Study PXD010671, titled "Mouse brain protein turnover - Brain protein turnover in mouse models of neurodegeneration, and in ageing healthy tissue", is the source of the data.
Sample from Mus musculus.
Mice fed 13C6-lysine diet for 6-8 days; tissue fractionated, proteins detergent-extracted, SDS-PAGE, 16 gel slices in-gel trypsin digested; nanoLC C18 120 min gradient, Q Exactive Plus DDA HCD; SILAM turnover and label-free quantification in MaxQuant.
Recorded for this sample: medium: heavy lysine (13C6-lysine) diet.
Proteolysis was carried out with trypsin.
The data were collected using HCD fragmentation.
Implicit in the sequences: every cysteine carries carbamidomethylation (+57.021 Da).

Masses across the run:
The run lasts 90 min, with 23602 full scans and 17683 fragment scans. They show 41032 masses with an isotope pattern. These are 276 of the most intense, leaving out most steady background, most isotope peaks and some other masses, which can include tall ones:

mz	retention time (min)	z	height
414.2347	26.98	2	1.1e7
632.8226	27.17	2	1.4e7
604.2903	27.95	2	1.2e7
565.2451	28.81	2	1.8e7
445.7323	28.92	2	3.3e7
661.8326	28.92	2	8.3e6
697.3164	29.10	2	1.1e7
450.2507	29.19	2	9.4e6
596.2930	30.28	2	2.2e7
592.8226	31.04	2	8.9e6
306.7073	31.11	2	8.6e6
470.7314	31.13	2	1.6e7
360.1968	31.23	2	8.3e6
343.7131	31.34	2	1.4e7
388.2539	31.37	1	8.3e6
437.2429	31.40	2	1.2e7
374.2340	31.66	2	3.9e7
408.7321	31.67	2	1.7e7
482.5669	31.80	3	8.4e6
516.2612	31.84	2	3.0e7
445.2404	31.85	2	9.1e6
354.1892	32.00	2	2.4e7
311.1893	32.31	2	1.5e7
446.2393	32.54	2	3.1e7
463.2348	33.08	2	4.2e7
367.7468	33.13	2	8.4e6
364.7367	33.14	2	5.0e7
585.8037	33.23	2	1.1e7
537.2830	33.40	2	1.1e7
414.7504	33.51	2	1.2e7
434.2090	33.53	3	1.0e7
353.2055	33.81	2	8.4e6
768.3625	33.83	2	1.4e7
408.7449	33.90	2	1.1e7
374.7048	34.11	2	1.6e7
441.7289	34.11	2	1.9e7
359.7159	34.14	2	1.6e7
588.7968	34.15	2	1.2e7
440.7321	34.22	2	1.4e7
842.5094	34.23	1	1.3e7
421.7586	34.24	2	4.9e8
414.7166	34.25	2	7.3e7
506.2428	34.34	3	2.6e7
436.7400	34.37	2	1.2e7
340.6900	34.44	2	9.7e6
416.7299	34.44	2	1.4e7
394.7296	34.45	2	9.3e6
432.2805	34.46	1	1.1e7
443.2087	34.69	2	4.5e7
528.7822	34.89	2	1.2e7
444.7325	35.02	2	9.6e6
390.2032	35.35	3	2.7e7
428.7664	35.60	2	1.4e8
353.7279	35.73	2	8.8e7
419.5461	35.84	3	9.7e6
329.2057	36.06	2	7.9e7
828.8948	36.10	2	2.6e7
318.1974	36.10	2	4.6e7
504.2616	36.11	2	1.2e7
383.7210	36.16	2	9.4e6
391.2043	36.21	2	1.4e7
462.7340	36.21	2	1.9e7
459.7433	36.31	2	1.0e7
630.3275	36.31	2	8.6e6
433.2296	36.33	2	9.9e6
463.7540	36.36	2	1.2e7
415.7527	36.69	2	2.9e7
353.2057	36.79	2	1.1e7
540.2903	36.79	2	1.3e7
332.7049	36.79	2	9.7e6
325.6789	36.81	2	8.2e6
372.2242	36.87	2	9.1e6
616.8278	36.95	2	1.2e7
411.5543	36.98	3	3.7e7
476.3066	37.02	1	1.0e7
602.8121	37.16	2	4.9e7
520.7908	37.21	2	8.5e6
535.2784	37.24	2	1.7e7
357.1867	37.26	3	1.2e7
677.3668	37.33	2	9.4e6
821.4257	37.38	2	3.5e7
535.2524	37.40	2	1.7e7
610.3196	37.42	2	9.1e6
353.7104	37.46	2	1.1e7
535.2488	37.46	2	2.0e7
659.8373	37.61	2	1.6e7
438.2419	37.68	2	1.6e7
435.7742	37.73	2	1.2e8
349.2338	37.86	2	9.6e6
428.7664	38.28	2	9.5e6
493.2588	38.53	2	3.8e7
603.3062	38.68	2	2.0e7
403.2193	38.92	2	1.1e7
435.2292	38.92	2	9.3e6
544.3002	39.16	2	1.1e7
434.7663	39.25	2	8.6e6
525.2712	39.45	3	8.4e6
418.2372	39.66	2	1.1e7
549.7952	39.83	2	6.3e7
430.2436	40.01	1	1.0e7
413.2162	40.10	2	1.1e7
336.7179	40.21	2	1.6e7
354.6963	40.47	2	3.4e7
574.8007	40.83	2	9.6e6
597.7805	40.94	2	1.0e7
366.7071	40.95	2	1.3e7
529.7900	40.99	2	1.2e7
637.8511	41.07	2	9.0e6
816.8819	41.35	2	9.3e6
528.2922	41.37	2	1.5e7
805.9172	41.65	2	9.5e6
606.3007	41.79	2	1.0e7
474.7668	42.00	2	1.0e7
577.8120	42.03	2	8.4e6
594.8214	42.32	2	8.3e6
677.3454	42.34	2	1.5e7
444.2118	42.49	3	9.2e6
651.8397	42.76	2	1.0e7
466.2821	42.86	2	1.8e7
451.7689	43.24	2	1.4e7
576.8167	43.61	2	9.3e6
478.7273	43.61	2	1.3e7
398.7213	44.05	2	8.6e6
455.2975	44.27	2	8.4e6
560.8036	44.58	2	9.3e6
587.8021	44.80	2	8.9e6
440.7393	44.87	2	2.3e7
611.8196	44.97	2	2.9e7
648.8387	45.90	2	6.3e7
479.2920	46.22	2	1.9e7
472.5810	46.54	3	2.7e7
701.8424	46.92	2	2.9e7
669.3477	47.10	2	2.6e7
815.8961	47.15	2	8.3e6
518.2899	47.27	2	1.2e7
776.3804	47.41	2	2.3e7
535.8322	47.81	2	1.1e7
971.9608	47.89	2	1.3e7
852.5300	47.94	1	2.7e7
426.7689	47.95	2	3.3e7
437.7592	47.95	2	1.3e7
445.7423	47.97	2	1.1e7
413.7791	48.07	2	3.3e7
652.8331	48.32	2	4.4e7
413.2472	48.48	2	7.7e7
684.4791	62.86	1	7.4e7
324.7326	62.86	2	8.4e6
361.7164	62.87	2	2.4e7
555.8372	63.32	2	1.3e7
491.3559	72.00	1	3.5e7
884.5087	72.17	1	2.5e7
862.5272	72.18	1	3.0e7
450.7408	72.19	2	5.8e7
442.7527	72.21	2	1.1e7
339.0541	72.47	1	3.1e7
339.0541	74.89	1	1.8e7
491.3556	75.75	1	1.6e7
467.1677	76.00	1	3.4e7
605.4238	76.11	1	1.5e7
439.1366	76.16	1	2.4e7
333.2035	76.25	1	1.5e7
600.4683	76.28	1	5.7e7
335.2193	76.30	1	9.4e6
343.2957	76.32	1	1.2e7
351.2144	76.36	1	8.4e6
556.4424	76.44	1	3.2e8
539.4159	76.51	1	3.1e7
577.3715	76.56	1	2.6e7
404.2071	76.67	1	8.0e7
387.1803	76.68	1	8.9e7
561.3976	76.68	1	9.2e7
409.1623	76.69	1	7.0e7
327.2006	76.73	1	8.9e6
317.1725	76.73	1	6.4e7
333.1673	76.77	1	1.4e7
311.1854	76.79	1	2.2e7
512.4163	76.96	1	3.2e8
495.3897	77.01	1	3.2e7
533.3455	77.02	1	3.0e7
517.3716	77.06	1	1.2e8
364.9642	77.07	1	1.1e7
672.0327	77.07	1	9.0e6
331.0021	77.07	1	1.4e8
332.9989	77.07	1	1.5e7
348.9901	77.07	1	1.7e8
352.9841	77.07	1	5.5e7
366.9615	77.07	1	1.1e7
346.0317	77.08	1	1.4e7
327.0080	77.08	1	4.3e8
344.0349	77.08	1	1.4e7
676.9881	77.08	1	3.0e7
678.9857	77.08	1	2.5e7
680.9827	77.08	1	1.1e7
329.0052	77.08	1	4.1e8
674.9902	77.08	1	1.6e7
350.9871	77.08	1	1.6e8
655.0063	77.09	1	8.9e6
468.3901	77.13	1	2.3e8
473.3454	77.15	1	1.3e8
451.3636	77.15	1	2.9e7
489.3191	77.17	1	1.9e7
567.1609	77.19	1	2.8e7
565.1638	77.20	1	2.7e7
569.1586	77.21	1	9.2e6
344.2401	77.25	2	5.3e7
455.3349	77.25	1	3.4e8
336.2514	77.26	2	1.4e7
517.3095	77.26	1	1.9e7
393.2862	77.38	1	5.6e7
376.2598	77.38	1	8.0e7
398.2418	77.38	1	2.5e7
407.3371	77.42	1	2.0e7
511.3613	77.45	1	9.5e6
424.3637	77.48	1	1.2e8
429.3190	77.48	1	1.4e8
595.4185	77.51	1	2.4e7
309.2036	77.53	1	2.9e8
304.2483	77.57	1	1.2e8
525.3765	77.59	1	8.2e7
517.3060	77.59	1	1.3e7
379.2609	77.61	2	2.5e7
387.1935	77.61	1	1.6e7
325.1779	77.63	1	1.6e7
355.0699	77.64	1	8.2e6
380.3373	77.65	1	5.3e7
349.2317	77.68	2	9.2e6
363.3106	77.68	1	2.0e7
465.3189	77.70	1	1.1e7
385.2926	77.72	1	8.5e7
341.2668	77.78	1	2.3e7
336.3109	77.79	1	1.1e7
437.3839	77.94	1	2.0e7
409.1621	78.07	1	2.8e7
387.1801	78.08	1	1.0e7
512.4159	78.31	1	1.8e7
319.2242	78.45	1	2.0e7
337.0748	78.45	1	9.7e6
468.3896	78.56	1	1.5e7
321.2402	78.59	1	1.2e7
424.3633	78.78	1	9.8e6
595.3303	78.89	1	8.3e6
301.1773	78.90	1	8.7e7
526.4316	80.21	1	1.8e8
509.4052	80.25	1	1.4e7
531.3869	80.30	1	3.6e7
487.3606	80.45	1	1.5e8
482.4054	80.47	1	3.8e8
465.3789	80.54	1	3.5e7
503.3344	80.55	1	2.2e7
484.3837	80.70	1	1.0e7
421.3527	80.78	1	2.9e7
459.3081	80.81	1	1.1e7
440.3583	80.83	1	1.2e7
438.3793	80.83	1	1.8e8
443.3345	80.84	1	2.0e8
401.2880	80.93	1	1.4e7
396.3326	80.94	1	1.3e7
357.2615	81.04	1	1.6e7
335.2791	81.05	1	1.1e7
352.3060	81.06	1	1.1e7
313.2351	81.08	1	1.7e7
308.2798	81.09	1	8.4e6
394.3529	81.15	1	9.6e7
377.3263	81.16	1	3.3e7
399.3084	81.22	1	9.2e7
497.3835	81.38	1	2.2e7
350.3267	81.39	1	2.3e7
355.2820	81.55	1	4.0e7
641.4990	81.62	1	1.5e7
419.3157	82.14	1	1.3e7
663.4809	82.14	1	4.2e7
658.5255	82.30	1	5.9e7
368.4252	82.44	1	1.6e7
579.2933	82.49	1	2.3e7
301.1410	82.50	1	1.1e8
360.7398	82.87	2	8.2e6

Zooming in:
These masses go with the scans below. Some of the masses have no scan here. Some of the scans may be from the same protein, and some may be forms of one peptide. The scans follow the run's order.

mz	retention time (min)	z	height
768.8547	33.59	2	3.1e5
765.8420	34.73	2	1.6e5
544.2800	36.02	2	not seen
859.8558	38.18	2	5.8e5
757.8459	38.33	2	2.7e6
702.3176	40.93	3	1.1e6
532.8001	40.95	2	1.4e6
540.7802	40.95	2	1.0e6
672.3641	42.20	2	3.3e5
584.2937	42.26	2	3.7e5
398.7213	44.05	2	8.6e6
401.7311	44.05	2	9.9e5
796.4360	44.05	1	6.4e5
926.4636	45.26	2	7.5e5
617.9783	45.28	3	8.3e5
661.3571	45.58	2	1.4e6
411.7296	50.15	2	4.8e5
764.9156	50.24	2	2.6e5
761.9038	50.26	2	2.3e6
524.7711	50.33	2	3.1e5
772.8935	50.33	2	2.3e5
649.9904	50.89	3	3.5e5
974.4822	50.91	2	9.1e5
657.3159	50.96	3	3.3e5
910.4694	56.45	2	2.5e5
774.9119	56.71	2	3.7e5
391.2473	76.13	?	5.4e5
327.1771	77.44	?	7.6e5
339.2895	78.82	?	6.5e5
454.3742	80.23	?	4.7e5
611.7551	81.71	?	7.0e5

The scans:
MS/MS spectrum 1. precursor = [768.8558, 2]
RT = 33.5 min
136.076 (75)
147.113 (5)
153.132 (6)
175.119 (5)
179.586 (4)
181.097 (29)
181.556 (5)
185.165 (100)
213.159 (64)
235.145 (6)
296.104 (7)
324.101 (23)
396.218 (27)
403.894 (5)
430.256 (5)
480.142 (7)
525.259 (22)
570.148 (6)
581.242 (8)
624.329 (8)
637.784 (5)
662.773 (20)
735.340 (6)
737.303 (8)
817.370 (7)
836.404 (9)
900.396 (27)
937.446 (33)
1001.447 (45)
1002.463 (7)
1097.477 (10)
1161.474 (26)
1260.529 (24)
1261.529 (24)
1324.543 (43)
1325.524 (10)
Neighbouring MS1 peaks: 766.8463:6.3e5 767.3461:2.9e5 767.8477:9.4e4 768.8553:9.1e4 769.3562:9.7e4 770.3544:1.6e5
Candidate: IVYCTM[+15.9949]EVEGGEK[+6.0201] - 0.99
Assignments: y(1)+ 153.132, y(4)+ 396.218, y(5)+ 525.259, y(6)+ 624.329, y(8)+ 900.396, y(9)+ 1001.447, y(10)+ 1161.474, y(10)++ 581.242, y(11)+ 1324.543, y(11)++ 662.773, b(2)+ 213.159, y(8)-CH4SO+ 836.404, y(9)-CH4SO+ 937.446, y(10)-CH4SO+ 1097.477, a(2)+ 185.165, internal-YC-CO 296.104, internal-YC 324.101, imm Y 136.076

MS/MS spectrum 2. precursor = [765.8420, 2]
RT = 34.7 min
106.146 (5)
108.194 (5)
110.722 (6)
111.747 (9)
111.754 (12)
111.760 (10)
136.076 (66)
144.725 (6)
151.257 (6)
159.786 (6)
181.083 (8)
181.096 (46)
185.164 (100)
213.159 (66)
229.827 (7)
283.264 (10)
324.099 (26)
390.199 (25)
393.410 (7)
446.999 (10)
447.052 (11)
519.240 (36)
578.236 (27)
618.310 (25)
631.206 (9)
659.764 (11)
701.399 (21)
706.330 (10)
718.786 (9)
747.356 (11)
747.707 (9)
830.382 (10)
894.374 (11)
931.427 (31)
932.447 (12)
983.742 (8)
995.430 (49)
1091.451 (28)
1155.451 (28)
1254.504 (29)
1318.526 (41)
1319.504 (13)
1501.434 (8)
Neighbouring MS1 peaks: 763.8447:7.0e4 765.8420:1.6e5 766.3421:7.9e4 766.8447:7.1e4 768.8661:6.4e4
Relative to scan 1, this peptide measures about 6.03 Da lighter. The peaks in common include scan 1's b(2)+. Shifted by that mass: scan 1's y(4)+ to 390.199, y(5)+ to 519.240, y(6)+ to 618.310, y(8)+ to 894.374, y(9)+ to 995.430.
Candidate: IVYCTM[+15.9949]EVEGGEK - 0.99
Assignments: y(4)+ 390.199, y(5)+ 519.240, y(6)+ 618.310, y(7)+ 747.356, y(8)+ 894.374, y(9)+ 995.430, y(10)+ 1155.451, y(10)++ 578.236, y(11)+ 1318.526, y(11)++ 659.764, b(2)+ 213.159, y(8)-CH4SO+ 830.382, a(2)+ 185.164, internal-YC 324.099, imm Y 136.076

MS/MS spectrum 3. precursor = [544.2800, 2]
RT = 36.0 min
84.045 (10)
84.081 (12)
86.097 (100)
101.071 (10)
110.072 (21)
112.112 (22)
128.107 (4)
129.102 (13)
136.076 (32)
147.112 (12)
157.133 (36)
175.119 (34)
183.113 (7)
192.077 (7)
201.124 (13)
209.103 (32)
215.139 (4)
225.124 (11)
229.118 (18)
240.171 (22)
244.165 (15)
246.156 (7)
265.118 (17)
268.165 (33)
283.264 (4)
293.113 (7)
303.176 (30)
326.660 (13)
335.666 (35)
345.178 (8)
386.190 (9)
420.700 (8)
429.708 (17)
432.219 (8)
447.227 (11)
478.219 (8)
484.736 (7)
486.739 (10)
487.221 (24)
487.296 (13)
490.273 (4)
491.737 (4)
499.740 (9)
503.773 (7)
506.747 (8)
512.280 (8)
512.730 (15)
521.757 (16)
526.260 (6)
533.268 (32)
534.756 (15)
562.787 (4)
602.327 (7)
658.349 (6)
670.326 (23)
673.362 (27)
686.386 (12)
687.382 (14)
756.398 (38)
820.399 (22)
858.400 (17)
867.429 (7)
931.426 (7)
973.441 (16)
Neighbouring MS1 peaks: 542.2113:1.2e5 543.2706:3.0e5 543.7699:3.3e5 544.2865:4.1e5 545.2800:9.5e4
Candidate: [+26.0157]-LQM[+15.9949]ADQIAR - 0.85
Assignments: y(1)+ 175.119, y(2)+ 246.156, y(4)+ 487.296, y(5)+ 602.327, y(6)+ 673.362, y(7)+ 820.399, b(2)+ 268.165, y(7)-CH4SO+ 756.398, y(8)-NH3+ 931.426, a(1)+ 112.112, a(2)+ 240.171, precursor-CH4SO++ 512.280, imm Q-NH3 84.045, imm L/I 86.097, imm Q 101.071

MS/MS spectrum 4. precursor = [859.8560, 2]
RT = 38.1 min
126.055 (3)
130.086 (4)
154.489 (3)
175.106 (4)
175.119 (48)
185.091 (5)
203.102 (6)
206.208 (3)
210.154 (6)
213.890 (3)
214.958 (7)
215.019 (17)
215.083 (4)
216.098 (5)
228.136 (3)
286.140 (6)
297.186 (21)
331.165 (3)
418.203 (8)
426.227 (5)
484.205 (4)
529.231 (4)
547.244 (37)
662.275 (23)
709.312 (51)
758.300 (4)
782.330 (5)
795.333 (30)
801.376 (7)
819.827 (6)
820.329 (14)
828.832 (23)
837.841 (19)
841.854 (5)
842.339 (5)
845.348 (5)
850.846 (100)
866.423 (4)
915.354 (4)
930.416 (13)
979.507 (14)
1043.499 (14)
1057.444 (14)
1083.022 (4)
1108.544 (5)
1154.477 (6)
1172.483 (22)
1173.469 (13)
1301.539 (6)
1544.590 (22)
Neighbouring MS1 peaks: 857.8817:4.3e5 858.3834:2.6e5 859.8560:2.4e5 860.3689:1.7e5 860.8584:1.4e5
Candidate: unassigned

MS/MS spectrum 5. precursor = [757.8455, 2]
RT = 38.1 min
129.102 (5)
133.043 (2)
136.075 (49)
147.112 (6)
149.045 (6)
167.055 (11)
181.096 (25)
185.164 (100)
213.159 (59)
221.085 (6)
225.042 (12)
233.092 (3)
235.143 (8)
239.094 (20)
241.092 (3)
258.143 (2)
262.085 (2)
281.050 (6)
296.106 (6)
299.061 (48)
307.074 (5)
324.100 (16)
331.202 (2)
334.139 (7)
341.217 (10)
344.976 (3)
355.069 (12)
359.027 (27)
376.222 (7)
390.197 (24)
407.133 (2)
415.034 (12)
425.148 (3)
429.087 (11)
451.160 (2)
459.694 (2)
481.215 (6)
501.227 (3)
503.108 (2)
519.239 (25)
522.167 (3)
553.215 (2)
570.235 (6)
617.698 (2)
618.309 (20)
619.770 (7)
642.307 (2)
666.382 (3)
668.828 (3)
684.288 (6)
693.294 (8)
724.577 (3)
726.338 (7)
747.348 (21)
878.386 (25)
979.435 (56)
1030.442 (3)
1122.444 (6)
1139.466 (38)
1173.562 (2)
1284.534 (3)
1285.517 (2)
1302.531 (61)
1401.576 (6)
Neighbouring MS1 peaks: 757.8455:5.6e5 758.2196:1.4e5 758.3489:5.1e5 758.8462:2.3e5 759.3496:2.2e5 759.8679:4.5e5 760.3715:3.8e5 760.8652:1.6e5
Relative to scan 2, the neutral mass is about 15.99 Da lighter. Recurring here: that scan's b(2)+, y(4)+, y(5)+, y(6)+ and y(7)+. Shifted by that mass, divided by the ion's charge: that scan's y(8)+ to 878.386, y(9)+ to 979.435, y(10)+ to 1139.466, y(10)++ to 570.235, y(11)+ to 1302.531.
Candidate: IVYCTMEVEGGEK - 0.99
Assignments: y(1)+ 147.112, y(4)+ 390.197, y(5)+ 519.239, y(6)+ 618.309, y(7)+ 747.348, y(8)+ 878.386, y(9)+ 979.435, y(10)+ 1139.466, y(10)++ 570.235, y(11)+ 1302.531, b(2)+ 213.159, b(3)+ 376.222, y(1)-H2O+ 129.102, y(2)-H2O+ 258.143, y(5)-H2O+ 501.227, y(9)-H2O++ 481.215, y(10)-NH3+ 1122.444, y(11)-NH3+ 1285.517, a(2)+ 185.164, internal-TM 233.092, internal-CT 262.085, internal-YC-CO 296.106, internal-YC 324.100, internal-YCT-H2O 407.133, internal-YCT 425.148, internal-CTME 522.167, imm C(cam) 133.043, imm Y 136.075

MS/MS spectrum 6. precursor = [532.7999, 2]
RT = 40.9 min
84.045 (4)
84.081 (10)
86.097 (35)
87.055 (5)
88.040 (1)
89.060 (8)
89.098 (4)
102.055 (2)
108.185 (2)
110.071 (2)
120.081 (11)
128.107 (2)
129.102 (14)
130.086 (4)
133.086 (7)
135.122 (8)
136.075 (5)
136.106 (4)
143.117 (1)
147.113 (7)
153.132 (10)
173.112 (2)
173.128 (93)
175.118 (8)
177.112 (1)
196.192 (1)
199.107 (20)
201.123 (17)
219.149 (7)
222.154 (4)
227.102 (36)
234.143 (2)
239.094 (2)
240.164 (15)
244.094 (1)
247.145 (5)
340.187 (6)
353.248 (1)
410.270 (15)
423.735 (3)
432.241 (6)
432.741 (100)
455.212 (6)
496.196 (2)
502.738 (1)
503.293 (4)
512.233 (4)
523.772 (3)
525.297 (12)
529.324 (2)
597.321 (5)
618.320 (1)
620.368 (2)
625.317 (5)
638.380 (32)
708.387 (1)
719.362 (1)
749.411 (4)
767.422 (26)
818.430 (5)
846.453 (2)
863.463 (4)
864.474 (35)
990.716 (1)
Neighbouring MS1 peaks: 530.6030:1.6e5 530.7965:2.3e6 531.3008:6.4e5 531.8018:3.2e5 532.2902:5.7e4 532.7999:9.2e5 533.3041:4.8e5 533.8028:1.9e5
Candidate: SLPEIDGLSK[+6.0201] - 0.99
Assignments: y(1)+ 153.132, y(2)+ 240.164, y(3)+ 353.248, y(4)+ 410.270, y(5)+ 525.297, y(6)+ 638.380, y(7)+ 767.422, y(8)+ 864.474, y(8)++ 432.741, b(2)+ 201.123, y(1)-H2O+ 135.122, y(1)-NH3+ 136.106, y(2)-H2O+ 222.154, y(6)-H2O+ 620.368, y(7)-H2O+ 749.411, y(8)-H2O++ 423.735, a(2)+ 173.128, internal-PE-CO 199.107, internal-PE 227.102, internal-LPE 340.187, internal-PEID 455.212, internal-PEIDG 512.233, internal-PEIDGL 625.317, imm E-H2O 84.045, imm L/I 86.097, imm D 88.040, imm E 102.055

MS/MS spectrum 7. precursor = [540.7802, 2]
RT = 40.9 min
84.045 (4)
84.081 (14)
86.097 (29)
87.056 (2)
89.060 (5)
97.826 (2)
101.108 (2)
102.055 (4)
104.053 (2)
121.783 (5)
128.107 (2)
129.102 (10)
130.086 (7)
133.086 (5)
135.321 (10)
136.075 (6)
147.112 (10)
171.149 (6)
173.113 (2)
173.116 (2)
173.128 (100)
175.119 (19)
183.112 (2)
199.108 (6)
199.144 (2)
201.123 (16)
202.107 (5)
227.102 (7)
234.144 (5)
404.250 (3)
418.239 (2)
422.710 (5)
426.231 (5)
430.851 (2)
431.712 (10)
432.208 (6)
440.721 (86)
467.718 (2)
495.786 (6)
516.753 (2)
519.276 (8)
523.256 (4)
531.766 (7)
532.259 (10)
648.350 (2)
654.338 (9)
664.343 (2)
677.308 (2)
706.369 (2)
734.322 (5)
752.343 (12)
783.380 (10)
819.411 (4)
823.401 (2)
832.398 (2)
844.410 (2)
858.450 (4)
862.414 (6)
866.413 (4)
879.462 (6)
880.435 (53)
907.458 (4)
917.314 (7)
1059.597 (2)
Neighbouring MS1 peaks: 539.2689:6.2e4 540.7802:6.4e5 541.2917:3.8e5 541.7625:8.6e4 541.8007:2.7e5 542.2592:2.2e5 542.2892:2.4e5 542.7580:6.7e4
Compared with scan 6, the neutral mass is about 15.96 Da heavier. Recurring here: that scan's b(2)+. Shifted by that mass, divided by the ion's charge: scan 6's y(6)+ to 654.338, y(7)+ to 783.380, y(8)+ to 880.435, y(8)++ to 440.721.
Candidate: SLPEIDGLSK with a sodium ion in place of a proton (+21.982 Da) (unlocalised) - 0.90
Assignments: y(1)+ 147.112, y(2)+ 234.144, y(4)+ 404.250, y(6)+ 654.338, y(7)+ 783.380, y(8)+ 880.435, y(8)++ 440.721, b(2)+ 201.123, b(6)+ 677.308, y(1)-H2O+ 129.102, y(1)-NH3+ 130.086, y(8)-H2O++ 431.712, y(8)-NH3++ 432.208, b(2)-H2O+ 183.112, a(2)+ 173.128, internal-PE-CO 199.108, internal-PE 227.102, imm E-H2O 84.045, imm K-NH3 84.081, imm L/I 86.097, imm K 101.108, imm E 102.055

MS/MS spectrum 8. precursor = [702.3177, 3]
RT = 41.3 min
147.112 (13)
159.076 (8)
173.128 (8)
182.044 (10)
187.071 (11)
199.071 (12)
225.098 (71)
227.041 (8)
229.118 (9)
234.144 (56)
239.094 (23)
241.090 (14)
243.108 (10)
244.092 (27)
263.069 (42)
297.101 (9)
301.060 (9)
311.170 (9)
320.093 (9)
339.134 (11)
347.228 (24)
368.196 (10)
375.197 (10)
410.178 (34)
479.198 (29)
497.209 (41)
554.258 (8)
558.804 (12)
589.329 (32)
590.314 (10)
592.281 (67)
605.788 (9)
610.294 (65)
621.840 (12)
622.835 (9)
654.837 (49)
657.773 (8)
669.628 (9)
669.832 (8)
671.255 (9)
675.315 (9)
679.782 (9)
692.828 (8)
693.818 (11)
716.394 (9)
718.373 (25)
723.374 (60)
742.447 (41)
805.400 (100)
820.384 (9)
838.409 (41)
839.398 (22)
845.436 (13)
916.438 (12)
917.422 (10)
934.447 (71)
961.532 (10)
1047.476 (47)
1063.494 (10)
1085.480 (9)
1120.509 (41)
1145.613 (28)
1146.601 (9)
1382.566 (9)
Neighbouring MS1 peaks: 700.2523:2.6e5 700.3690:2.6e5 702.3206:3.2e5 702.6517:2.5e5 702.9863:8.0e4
Candidate: SHNASIIDM[+15.9949]GEESENQLSK - 0.99
Assignments: y(1)+ 147.112, y(2)+ 234.144, y(3)+ 347.228, y(5)+ 589.329, y(6)+ 718.373, y(7)+ 805.400, y(8)+ 934.447, y(9)+ 1063.494, y(10)+ 1120.509, y(12)+ 1382.566, b(2)+ 225.098, b(4)+ 410.178, b(5)+ 497.209, b(6)+ 610.294, b(7)+ 723.374, b(8)+ 838.409, y(8)-H2O+ 916.438, y(8)-NH3+ 917.422, b(5)-H2O+ 479.198, b(6)-H2O+ 592.281, b(8)-H2O+ 820.384, internal-AS 159.076, internal-GE 187.071, internal-ID 229.118, internal-NQ 243.108, internal-EN 244.092, internal-DM[+15.9949] 263.069, internal-DM[+15.9949]G 320.093

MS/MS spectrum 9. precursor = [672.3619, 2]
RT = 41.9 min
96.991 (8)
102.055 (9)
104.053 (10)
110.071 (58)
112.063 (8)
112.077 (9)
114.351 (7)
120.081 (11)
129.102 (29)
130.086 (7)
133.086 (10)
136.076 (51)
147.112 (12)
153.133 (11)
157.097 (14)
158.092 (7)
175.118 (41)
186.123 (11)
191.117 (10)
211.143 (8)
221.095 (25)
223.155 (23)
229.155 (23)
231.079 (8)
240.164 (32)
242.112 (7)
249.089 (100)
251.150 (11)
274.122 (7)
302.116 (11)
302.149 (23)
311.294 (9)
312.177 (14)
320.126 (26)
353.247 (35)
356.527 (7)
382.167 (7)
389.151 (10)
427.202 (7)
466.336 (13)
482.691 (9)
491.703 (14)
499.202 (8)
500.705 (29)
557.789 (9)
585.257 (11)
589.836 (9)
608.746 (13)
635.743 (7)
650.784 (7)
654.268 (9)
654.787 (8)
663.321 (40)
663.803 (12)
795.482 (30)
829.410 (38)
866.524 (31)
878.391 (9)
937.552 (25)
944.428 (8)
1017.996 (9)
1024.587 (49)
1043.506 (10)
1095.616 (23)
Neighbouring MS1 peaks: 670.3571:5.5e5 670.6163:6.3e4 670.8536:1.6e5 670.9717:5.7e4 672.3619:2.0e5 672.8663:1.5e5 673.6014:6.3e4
Candidate: M[+15.9949]TASAASELILSK[+6.0201] - 0.99
Assignments: y(1)+ 153.133, y(2)+ 240.164, y(3)+ 353.247, y(4)+ 466.336, y(7)+ 795.482, y(8)+ 866.524, y(9)+ 937.552, y(10)+ 1024.587, y(11)+ 1095.616, b(2)+ 249.089, b(3)+ 320.126, b(9)+ 878.391, y(12)-H2O++ 589.836, b(2)-H2O+ 231.079, b(3)-H2O+ 302.116, b(4)-H2O+ 389.151, a(2)+ 221.095, imm E 102.055, imm M 104.053

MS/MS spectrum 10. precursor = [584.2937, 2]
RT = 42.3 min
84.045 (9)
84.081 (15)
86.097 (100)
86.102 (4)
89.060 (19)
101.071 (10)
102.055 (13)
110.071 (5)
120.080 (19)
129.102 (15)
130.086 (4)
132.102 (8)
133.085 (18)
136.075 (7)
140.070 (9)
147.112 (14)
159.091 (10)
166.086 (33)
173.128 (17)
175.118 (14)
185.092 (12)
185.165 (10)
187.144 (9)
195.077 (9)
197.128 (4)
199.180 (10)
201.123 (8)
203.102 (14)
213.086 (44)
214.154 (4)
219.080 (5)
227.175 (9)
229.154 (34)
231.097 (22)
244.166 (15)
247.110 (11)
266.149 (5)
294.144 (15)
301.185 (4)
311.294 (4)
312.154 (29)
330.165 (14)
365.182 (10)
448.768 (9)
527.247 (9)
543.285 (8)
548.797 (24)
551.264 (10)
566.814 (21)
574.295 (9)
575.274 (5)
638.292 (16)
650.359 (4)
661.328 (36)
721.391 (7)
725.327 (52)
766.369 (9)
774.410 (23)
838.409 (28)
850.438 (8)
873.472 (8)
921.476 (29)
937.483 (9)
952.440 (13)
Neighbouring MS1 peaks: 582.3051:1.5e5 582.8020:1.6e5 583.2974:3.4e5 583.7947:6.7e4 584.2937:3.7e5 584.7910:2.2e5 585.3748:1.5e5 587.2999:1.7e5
Candidate: ETVLSSWM[+15.9949]AK - 0.99
Assignments: y(1)+ 147.112, y(3)+ 365.182, y(4)+ 551.264, y(5)+ 638.292, y(6)+ 725.327, y(7)+ 838.409, y(8)+ 937.483, b(2)+ 231.097, b(3)+ 330.165, y(1)-H2O+ 129.102, y(1)-NH3+ 130.086, y(2)-NH3+ 201.123, y(3)-CH4SO+ 301.185, y(5)-CH4SO+ 574.295, y(6)-CH4SO+ 661.328, y(7)-CH4SO+ 774.410, b(2)-H2O+ 213.086, b(3)-H2O+ 312.154, a(1)+ 102.055, a(2)+ 203.102, internal-M[+15.9949]A 219.080, imm E-H2O 84.045, imm K-NH3 84.081, imm L/I 86.097, imm W 159.091

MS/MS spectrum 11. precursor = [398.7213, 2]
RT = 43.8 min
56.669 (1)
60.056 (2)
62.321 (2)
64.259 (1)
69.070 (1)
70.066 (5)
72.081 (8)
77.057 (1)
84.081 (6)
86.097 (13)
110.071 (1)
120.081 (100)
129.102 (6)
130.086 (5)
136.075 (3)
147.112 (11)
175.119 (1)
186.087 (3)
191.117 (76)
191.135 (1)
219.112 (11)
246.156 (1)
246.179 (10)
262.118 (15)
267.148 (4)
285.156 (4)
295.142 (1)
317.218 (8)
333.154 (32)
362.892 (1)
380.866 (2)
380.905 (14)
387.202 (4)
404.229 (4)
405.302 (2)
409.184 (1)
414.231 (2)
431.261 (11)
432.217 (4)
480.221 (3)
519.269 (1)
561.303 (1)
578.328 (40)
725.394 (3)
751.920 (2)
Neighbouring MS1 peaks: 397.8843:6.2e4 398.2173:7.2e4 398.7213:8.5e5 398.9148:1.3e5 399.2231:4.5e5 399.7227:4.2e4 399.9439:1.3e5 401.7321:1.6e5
Candidate: AFFNAVK - 0.99
Assignments: y(1)+ 147.112, y(2)+ 246.179, y(3)+ 317.218, y(4)+ 431.261, y(5)+ 578.328, y(6)+ 725.394, b(2)+ 219.112, b(4)+ 480.221, y(1)-H2O+ 129.102, y(1)-NH3+ 130.086, y(4)-NH3+ 414.231, y(5)-NH3+ 561.303, a(2)+ 191.117, internal-NA 186.087, internal-FN 262.118, internal-FF-CO 267.148, internal-NAV 285.156, internal-FF 295.142, internal-FNA 333.154, internal-FFN 409.184, imm V 72.081, imm K-NH3 84.081, imm F 120.081

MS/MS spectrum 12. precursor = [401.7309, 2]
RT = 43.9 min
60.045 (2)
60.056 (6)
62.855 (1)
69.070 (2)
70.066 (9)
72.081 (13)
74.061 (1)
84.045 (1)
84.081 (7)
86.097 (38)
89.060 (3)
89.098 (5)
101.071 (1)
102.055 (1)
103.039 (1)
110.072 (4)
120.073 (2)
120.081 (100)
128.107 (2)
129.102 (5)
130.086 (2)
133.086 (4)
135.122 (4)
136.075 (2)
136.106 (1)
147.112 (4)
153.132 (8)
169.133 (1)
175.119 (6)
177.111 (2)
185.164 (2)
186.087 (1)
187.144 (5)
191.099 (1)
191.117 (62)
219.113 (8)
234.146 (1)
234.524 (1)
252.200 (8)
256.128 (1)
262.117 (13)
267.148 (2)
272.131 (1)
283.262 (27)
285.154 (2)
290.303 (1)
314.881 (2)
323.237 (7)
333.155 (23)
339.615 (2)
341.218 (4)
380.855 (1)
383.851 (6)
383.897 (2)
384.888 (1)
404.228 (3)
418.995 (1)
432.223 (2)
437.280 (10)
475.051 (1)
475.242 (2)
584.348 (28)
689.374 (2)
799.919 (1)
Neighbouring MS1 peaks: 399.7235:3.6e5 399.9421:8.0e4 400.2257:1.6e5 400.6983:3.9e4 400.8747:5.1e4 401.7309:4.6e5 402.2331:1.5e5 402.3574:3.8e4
Compared with scan 11, the neutral mass is about 6.02 Da heavier. Recurring here: that scan's b(2)+. Shifted by that mass: scan 11's y(1)+ to 153.132, y(2)+ to 252.200, y(3)+ to 323.237, y(4)+ to 437.280, y(5)+ to 584.348.
Candidate: AFFNAVK[+6.0201] - 0.99
Assignments: y(1)+ 153.132, y(2)+ 252.200, y(3)+ 323.237, y(4)+ 437.280, y(5)+ 584.348, b(2)+ 219.113, y(1)-H2O+ 135.122, y(1)-NH3+ 136.106, a(2)+ 191.117, internal-NA 186.087, internal-FN 262.117, internal-NAV 285.154, internal-FNA 333.155, internal-FNAV 432.223, imm V 72.081, imm F 120.081

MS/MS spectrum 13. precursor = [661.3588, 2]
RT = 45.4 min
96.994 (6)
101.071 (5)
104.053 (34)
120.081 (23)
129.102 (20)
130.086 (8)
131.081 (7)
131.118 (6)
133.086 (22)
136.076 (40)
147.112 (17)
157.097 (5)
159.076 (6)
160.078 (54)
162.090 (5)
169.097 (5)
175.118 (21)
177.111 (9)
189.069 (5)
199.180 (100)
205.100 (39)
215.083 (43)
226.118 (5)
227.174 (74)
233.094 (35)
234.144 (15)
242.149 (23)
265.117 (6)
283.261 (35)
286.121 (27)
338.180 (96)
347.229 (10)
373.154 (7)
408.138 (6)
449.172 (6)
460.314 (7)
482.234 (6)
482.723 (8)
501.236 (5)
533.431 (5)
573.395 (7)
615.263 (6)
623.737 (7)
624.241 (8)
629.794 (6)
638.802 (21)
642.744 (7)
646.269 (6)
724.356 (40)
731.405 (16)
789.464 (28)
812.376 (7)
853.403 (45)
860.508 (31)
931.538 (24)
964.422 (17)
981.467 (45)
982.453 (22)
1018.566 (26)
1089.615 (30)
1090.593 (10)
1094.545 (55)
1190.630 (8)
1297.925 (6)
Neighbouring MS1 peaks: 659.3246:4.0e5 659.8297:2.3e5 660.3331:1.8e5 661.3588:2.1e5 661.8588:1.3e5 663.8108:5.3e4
Candidate: MTASAASELILSK - 0.99
Assignments: y(1)+ 147.112, y(2)+ 234.144, y(3)+ 347.229, y(4)+ 460.314, y(5)+ 573.395, y(7)+ 789.464, y(8)+ 860.508, y(9)+ 931.538, y(10)+ 1018.566, y(11)+ 1089.615, b(2)+ 233.094, y(1)-H2O+ 129.102, y(1)-NH3+ 130.086, b(2)-H2O+ 215.083, b(3)-H2O+ 286.121, b(4)-H2O+ 373.154, a(2)+ 205.100, imm M 104.053

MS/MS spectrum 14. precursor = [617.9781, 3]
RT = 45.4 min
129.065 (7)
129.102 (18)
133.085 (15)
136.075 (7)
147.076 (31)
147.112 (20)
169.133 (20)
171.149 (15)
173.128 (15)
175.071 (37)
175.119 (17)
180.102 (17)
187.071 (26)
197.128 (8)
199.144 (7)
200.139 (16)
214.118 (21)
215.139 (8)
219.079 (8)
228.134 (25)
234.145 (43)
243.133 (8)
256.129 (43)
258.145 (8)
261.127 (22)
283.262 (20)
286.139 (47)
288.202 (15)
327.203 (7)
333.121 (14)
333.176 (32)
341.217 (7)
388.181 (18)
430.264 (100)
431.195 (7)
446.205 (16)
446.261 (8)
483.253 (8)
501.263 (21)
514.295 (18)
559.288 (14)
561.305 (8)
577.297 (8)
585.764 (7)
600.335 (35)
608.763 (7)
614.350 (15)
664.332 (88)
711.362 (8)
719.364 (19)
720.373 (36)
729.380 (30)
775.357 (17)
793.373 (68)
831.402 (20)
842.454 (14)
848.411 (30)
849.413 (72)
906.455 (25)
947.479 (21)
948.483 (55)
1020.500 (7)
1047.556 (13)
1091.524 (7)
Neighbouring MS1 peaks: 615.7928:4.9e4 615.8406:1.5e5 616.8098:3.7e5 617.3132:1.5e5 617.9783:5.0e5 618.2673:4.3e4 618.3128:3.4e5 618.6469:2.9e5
Candidate: SSVNLLM[+15.9949]ANLESM[+15.9949]PVSK - 0.99
Assignments: y(1)+ 147.112, y(2)+ 234.145, y(4)+ 430.264, y(5)+ 577.297, y(6)+ 664.332, y(7)+ 793.373, y(8)+ 906.455, y(9)+ 1020.500, y(10)+ 1091.524, b(2)+ 175.071, b(4)+ 388.181, b(5)+ 501.263, b(6)+ 614.350, y(1)-H2O+ 129.102, y(5)-H2O+ 559.288, y(6)-CH4SO+ 600.335, y(7)-CH4SO+ 729.380, y(7)-H2O+ 775.357, y(8)-CH4SO+ 842.454, b(3)-H2O+ 256.129, b(5)-H2O+ 483.253, a(2)+ 147.076, internal-VNL 327.203, internal-M[+15.9949]AN 333.121, internal-NLL 341.217, internal-SM[+15.9949]PV 431.195, internal-LM[+15.9949]AN 446.205
Another precursor seems to contribute: ADVVESWIGEK, charge 2, m/z 616.81; its peaks: b(2)+ 187.071, b(3)+ 286.139, y(3)+ 333.176, y(4)+ 446.261, y(7)+ 848.411, y(8)+ 947.479

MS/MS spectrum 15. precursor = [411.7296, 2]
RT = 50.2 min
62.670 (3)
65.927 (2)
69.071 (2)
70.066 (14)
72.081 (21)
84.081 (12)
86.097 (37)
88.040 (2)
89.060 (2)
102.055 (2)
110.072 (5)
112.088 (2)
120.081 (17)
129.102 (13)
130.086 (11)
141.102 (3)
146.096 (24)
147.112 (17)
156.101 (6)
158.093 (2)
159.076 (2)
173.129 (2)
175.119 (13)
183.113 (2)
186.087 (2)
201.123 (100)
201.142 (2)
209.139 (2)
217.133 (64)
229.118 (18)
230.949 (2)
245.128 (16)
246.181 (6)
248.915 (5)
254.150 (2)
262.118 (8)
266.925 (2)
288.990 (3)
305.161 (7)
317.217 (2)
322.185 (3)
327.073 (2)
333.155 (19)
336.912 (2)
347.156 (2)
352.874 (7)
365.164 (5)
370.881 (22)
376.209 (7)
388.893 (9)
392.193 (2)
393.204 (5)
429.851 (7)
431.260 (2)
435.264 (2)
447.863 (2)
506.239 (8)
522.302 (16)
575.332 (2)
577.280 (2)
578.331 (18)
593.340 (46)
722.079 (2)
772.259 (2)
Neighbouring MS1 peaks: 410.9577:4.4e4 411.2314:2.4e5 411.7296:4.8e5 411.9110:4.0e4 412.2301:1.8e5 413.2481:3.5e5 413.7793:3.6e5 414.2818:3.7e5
Relative to scan 11, the neutral mass is about 26.02 Da heavier. The peaks in common include scan 11's y(1)+, y(2)+, y(3)+, y(4)+ and y(5)+. Shifted by that mass: that scan's b(2)+ to 245.128, b(4)+ to 506.239.
Candidate: [+26.0157]-AFFNAVK - 0.85
Assignments: y(1)+ 147.112, y(2)+ 246.181, y(3)+ 317.217, y(4)+ 431.260, y(5)+ 578.331, b(2)+ 245.128, b(3)+ 392.193, b(4)+ 506.239, b(5)+ 577.280, y(1)-H2O+ 129.102, y(1)-NH3+ 130.086, a(1)+ 70.066, a(2)+ 217.133, internal-FNA 333.155, imm V 72.081, imm K-NH3 84.081, imm F 120.081

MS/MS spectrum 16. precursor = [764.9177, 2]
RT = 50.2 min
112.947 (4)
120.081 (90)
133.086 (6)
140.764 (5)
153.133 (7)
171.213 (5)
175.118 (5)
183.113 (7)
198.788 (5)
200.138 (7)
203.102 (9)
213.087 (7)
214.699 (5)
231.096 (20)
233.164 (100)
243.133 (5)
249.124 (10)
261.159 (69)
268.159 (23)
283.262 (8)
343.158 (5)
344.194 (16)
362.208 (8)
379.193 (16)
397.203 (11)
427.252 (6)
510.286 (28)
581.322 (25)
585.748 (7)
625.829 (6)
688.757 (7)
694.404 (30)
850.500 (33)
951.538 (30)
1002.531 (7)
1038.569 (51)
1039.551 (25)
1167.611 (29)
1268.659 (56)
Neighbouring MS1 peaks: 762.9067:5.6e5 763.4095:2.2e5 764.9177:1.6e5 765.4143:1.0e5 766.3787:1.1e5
Candidate: LFTESTGVLALEDK[+6.0201] - 0.99
Assignments: y(1)+ 153.133, y(2)+ 268.159, y(3)+ 397.203, y(4)+ 510.286, y(5)+ 581.322, y(6)+ 694.404, y(8)+ 850.500, y(9)+ 951.538, y(10)+ 1038.569, y(11)+ 1167.611, y(12)+ 1268.659, b(2)+ 261.159, b(3)+ 362.208, y(3)-H2O+ 379.193, y(12)-H2O++ 625.829, b(3)-H2O+ 344.194, a(2)+ 233.164, internal-TE-CO 203.102, internal-TE-H2O 213.087, internal-TE 231.096, internal-LE 243.133, internal-FT 249.124, internal-LALE 427.252, imm F 120.081

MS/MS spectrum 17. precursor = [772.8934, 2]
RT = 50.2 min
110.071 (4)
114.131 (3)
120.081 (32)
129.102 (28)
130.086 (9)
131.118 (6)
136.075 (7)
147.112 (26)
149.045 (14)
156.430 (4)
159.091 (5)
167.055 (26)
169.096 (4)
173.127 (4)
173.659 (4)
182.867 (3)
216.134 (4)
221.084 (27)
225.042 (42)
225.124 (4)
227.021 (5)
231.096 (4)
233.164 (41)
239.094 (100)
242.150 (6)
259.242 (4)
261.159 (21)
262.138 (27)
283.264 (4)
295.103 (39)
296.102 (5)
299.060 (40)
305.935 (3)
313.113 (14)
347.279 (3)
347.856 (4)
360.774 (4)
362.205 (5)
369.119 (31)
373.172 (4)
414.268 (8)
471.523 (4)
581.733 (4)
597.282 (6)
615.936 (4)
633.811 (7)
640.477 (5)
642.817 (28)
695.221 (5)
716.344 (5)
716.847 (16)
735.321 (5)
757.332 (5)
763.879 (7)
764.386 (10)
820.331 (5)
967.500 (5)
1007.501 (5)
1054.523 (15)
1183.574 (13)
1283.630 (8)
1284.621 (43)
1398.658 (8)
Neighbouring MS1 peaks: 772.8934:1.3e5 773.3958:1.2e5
Against scan 16, the neutral mass is about 15.95 Da heavier. Recurring here: that scan's b(2)+ and b(3)+. Moved by the same mass: that scan's y(5)+ to 597.282, y(9)+ to 967.500, y(10)+ to 1054.523, y(11)+ to 1183.574, y(12)+ to 1284.621.
Candidate: LFTESTGVLALEDK, carrying a sodium ion in place of a proton (+21.982 Da) at an undetermined site - 0.90
Assignments: y(1)+ 147.112, y(2)+ 262.138, y(5)+ 597.282, y(9)+ 967.500, y(10)+ 1054.523, y(11)+ 1183.574, y(12)+ 1284.621, y(12)++ 642.817, y(13)++ 716.344, b(2)+ 261.159, b(3)+ 362.205, b(12)+ 1283.630, b(13)+ 1398.658, y(1)-H2O+ 129.102, y(1)-NH3+ 130.086, y(12)-H2O++ 633.811, a(2)+ 233.164, precursor-H2O++ 763.879, precursor-NH3++ 764.386, imm F 120.081

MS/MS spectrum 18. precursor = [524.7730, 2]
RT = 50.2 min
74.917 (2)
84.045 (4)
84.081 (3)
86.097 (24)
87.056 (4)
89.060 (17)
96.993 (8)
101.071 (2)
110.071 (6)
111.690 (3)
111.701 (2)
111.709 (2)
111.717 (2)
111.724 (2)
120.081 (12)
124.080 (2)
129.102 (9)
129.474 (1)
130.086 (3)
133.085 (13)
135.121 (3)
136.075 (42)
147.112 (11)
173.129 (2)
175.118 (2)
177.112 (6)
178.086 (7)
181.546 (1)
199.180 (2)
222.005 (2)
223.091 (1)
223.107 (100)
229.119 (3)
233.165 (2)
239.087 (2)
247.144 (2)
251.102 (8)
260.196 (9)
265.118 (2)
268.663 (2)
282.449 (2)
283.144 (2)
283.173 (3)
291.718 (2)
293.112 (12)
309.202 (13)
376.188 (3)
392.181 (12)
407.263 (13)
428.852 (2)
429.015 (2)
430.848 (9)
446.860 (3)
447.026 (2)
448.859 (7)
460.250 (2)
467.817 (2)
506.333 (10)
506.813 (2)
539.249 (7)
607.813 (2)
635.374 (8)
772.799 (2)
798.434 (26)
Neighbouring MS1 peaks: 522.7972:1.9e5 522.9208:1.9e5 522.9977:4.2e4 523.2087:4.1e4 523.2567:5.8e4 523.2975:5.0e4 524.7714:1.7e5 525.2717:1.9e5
Candidate: SYYEVFLK - 0.99
Assignments: y(1)+ 147.112, y(2)+ 260.196, y(3)+ 407.263, y(4)+ 506.333, y(5)+ 635.374, y(6)+ 798.434, b(2)+ 251.102, y(1)-H2O+ 129.102, y(1)-NH3+ 130.086, a(2)+ 223.107, internal-EV 229.119, internal-VF 247.144, internal-YE-CO 265.118, internal-YE 293.112, internal-EVF 376.188, internal-YEV 392.181, internal-YEVF 539.249, imm E-H2O 84.045, imm K-NH3 84.081, imm L/I 86.097, imm F 120.081, imm Y 136.075

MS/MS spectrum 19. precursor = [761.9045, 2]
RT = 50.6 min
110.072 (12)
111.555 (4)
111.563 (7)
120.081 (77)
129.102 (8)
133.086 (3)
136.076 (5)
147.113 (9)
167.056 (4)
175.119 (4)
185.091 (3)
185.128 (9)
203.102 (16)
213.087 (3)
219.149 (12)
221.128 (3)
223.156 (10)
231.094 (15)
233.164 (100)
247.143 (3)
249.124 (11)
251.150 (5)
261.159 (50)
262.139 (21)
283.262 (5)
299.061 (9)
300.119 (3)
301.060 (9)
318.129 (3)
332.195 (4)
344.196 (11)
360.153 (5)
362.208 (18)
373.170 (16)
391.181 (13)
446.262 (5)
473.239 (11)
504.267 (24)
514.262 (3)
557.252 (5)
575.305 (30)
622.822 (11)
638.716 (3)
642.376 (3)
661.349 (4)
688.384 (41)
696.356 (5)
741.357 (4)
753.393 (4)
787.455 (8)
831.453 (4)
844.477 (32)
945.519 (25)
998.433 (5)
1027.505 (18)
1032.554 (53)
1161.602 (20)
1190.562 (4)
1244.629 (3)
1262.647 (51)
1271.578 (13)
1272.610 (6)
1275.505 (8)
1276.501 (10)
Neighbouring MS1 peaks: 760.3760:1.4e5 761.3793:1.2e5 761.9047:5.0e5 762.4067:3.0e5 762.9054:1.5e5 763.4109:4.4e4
Relative to scan 16, this peptide measures about 6.03 Da lighter. Shared peaks include that scan's b(2)+ and b(3)+. Moved by the same mass: that scan's y(2)+ to 262.139, y(3)+ to 391.181, y(4)+ to 504.267, y(5)+ to 575.305, y(6)+ to 688.384.
Candidate: LFTESTGVLALEDK - 0.99
Assignments: y(1)+ 147.113, y(2)+ 262.139, y(3)+ 391.181, y(4)+ 504.267, y(5)+ 575.305, y(6)+ 688.384, y(7)+ 787.455, y(8)+ 844.477, y(9)+ 945.519, y(10)+ 1032.554, y(11)+ 1161.602, y(12)+ 1262.647, b(2)+ 261.159, b(3)+ 362.208, y(1)-H2O+ 129.102, y(3)-H2O+ 373.170, y(12)-H2O+ 1244.629, y(12)-H2O++ 622.822, y(13)-H2O++ 696.356, b(3)-H2O+ 344.196, b(4)-H2O+ 473.239, a(2)+ 233.164, precursor-NH3++ 753.393, internal-LA 185.128, internal-FT-CO 221.128, internal-FT 249.124, internal-TES-H2O 300.119, internal-TES 318.129, imm F 120.081

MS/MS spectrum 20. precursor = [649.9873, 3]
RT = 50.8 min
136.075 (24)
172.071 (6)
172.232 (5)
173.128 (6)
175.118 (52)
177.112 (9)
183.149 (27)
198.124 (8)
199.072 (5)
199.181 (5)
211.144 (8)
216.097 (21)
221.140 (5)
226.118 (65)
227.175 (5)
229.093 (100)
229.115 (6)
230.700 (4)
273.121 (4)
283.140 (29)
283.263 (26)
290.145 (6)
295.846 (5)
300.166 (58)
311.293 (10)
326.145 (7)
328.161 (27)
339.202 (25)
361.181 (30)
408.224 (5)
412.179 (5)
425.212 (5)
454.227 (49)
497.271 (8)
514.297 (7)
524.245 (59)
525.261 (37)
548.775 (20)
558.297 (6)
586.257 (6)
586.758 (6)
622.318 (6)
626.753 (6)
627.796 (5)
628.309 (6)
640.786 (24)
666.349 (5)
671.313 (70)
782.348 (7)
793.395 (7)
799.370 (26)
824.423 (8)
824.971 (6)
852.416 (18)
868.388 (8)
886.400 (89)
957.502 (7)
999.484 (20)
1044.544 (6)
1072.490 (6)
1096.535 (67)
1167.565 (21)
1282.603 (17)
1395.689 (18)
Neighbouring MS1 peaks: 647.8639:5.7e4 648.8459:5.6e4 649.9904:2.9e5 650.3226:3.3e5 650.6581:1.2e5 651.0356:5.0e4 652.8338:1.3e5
Candidate: GGNVPQLDAPISQFYADR - 0.99
Assignments: y(1)+ 175.118, y(2)+ 290.145, y(3)+ 361.181, y(4)+ 524.245, y(5)+ 671.313, y(6)+ 799.370, y(7)+ 886.400, y(8)+ 999.484, y(9)+ 1096.535, y(9)++ 548.775, y(10)+ 1167.565, y(11)+ 1282.603, y(12)+ 1395.689, b(3)+ 229.093, b(4)+ 328.161, b(5)+ 425.212, b(7)+ 666.349, b(9)+ 852.416, y(2)-NH3+ 273.121, y(6)-NH3+ 782.348, y(7)-H2O+ 868.388, b(11)-H2O+ 1044.544, a(4)+ 300.166, a(9)+ 824.423, internal-GN 172.071, internal-PI-CO 183.149, internal-PQ-CO 198.124, internal-PI 211.144, internal-SQ 216.097, internal-PQ 226.118, internal-LD 229.115, internal-PQL 339.202, internal-PQLD 454.227, internal-PQLDA 525.261, internal-PQLDAP 622.318, imm Y 136.075

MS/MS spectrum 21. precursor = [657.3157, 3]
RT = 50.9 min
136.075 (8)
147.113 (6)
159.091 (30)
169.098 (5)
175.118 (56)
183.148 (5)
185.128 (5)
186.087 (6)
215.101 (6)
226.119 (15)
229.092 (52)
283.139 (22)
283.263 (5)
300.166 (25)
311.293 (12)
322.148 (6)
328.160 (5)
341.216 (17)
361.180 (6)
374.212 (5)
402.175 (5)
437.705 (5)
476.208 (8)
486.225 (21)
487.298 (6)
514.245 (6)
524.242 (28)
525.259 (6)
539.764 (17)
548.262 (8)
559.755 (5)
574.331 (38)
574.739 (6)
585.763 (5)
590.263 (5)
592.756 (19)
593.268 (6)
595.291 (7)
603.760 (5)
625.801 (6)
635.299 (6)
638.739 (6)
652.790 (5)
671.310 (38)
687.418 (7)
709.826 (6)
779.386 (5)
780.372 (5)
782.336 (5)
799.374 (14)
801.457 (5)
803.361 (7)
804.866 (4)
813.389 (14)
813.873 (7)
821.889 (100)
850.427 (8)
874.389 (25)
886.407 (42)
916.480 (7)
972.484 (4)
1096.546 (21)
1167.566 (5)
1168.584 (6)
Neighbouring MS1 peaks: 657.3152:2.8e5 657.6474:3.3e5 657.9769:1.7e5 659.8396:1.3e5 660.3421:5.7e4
Against scan 20, the neutral mass is about 21.99 Da heavier. Recurring here: that scan's y(1)+, y(3)+, y(4)+, y(5)+, y(6)+, y(7)+, y(9)+ and y(10)+. Shifted by that mass: that scan's b(9)+ to 874.389.
Candidate: GGNVPQLDAPISQFYADR plus a sodium ion in place of a proton (+21.982 Da), site not determined - 0.90
Assignments: y(1)+ 175.118, y(3)+ 361.180, y(4)+ 524.242, y(5)+ 671.310, y(6)+ 799.374, y(7)+ 886.407, y(9)+ 1096.546, y(10)+ 1167.566, y(11)++ 652.790, y(14)++ 821.889, b(3)+ 229.092, b(4)+ 328.160, b(8)+ 803.361, b(9)+ 874.389, y(6)-NH3+ 782.336, y(9)-H2O++ 539.764, y(14)-NH3++ 813.389, a(4)+ 300.166, internal-AP 169.098, internal-PQ 226.119, internal-PQLD[+21.9819] 476.208, imm Y 136.075

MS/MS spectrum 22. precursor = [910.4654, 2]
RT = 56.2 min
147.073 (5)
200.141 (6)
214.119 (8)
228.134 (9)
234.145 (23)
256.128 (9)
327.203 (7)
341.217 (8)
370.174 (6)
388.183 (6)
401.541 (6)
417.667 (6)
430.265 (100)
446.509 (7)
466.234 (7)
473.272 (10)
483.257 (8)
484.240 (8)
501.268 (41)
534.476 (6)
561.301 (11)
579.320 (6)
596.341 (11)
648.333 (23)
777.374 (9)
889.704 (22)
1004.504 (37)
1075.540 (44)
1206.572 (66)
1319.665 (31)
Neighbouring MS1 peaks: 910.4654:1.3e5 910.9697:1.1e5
Against scan 14, this peptide measures about 32.00 Da lighter. Shared peaks include that scan's b(4)+, b(5)+, y(2)+ and y(4)+.
Candidate: SSVNLLMANLESMPVSK - 0.99
Assignments: y(2)+ 234.145, y(4)+ 430.265, y(5)+ 561.301, y(6)+ 648.333, y(7)+ 777.374, y(9)+ 1004.504, y(10)+ 1075.540, y(11)+ 1206.572, y(12)+ 1319.665, b(4)+ 388.183, b(5)+ 501.268, b(3)-H2O+ 256.128, b(4)-H2O+ 370.174, b(5)-H2O+ 483.257, b(5)-NH3+ 484.240, b(6)-H2O+ 596.341, a(2)+ 147.073, a(5)+ 473.272, internal-VN 214.119, internal-NL 228.134, internal-VNL 327.203, internal-NLL 341.217

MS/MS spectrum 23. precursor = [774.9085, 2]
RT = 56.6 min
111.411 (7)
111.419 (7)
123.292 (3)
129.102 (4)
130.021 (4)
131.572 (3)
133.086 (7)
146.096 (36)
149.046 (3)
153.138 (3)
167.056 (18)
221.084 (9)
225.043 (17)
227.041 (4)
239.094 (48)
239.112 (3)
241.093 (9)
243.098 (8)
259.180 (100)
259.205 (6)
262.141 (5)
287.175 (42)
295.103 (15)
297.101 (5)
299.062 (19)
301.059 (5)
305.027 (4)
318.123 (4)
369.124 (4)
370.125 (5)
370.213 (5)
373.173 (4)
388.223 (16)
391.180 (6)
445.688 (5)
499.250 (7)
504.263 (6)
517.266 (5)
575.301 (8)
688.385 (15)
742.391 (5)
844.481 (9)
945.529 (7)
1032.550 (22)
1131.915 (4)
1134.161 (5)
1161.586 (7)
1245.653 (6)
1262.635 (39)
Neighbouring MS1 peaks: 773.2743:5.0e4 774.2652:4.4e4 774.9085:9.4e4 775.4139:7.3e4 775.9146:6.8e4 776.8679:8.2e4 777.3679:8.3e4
Compared with scan 19, the neutral mass is about 26.01 Da heavier. Shared peaks include scan 19's y(4)+, y(5)+, y(6)+, y(8)+, y(9)+, y(10)+, y(11)+ and y(12)+. Moved by the same mass: that scan's b(2)+ to 287.175, b(3)+ to 388.223.
Candidate: [+26.0157]-LFTESTGVLALEDK - 0.80
Assignments: y(2)+ 262.141, y(3)+ 391.180, y(4)+ 504.263, y(5)+ 575.301, y(6)+ 688.385, y(8)+ 844.481, y(9)+ 945.529, y(10)+ 1032.550, y(11)+ 1161.586, y(12)+ 1262.635, b(2)+ 287.175, b(3)+ 388.223, b(4)+ 517.266, y(1)-H2O+ 129.102, y(3)-H2O+ 373.173, b(3)-H2O+ 370.213, b(4)-H2O+ 499.250, a(2)+ 259.180

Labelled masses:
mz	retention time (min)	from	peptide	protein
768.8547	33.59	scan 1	IVYCTM[+15.9949]EVEGGEK[+6.0201]	Cadps (or a close relative)
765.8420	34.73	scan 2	IVYCTM[+15.9949]EVEGGEK	Cadps (or a close relative)
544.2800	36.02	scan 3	[+26.0157]-LQM[+15.9949]ADQIAR	Cadps
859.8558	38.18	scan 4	unknown	-
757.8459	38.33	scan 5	IVYCTMEVEGGEK	Cadps (or a close relative)
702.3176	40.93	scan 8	SHNASIIDM[+15.9949]GEESENQLSK	Cadps
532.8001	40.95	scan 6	SLPEIDGLSK[+6.0201]	Cadps (or a close relative)
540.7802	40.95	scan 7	SLPEIDGLSK with a sodium ion in place of a proton (+21.982 Da); the site is not settled	Cadps (or a close relative)
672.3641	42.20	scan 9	M[+15.9949]TASAASELILSK[+6.0201]	Cadps
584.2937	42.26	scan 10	ETVLSSWM[+15.9949]AK	Cadps
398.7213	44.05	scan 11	AFFNAVK	Cadps
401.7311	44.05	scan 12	AFFNAVK[+6.0201]	Cadps
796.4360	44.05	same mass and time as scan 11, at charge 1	AFFNAVK	Cadps
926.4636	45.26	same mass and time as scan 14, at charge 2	SSVNLLM[+15.9949]ANLESM[+15.9949]PVSK	Cadps
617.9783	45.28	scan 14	SSVNLLM[+15.9949]ANLESM[+15.9949]PVSK	Cadps
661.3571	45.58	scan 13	MTASAASELILSK	Cadps
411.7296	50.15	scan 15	[+26.0157]-AFFNAVK	Cadps
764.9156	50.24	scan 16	LFTESTGVLALEDK[+6.0201]	Cadps (or a close relative)
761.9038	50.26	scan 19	LFTESTGVLALEDK	Cadps (or a close relative)
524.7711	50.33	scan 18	SYYEVFLK	Cadps (or a close relative)
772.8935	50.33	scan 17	LFTESTGVLALEDK, carrying a sodium ion in place of a proton (+21.982 Da) at an undetermined site	Cadps (or a close relative)
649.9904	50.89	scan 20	GGNVPQLDAPISQFYADR	a variant or close relative of Cadps
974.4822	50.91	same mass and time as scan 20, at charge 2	GGNVPQLDAPISQFYADR	a variant or close relative of Cadps
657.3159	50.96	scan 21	GGNVPQLDAPISQFYADR with a sodium ion in place of a proton (+21.982 Da) (unlocalised)	a variant or close relative of Cadps
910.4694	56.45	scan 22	SSVNLLMANLESMPVSK	Cadps
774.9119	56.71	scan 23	[+26.0157]-LFTESTGVLALEDK (uncertain)	Cadps (or a close relative), if the peptide is right
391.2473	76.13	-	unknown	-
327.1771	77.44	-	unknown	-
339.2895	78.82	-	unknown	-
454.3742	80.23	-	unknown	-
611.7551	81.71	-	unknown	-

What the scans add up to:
- Scans 1, 2, 3, 5, 6, 7, 8, 9, 10, 11, 12, 13, 14, 15, 16, 17, 18, 19, 20, 21 and 22: 11 peptides of Calcium-dependent secretion activator 1 (Cadps, Q80TJ1) or of its close relatives. Scan 23 may belong here too.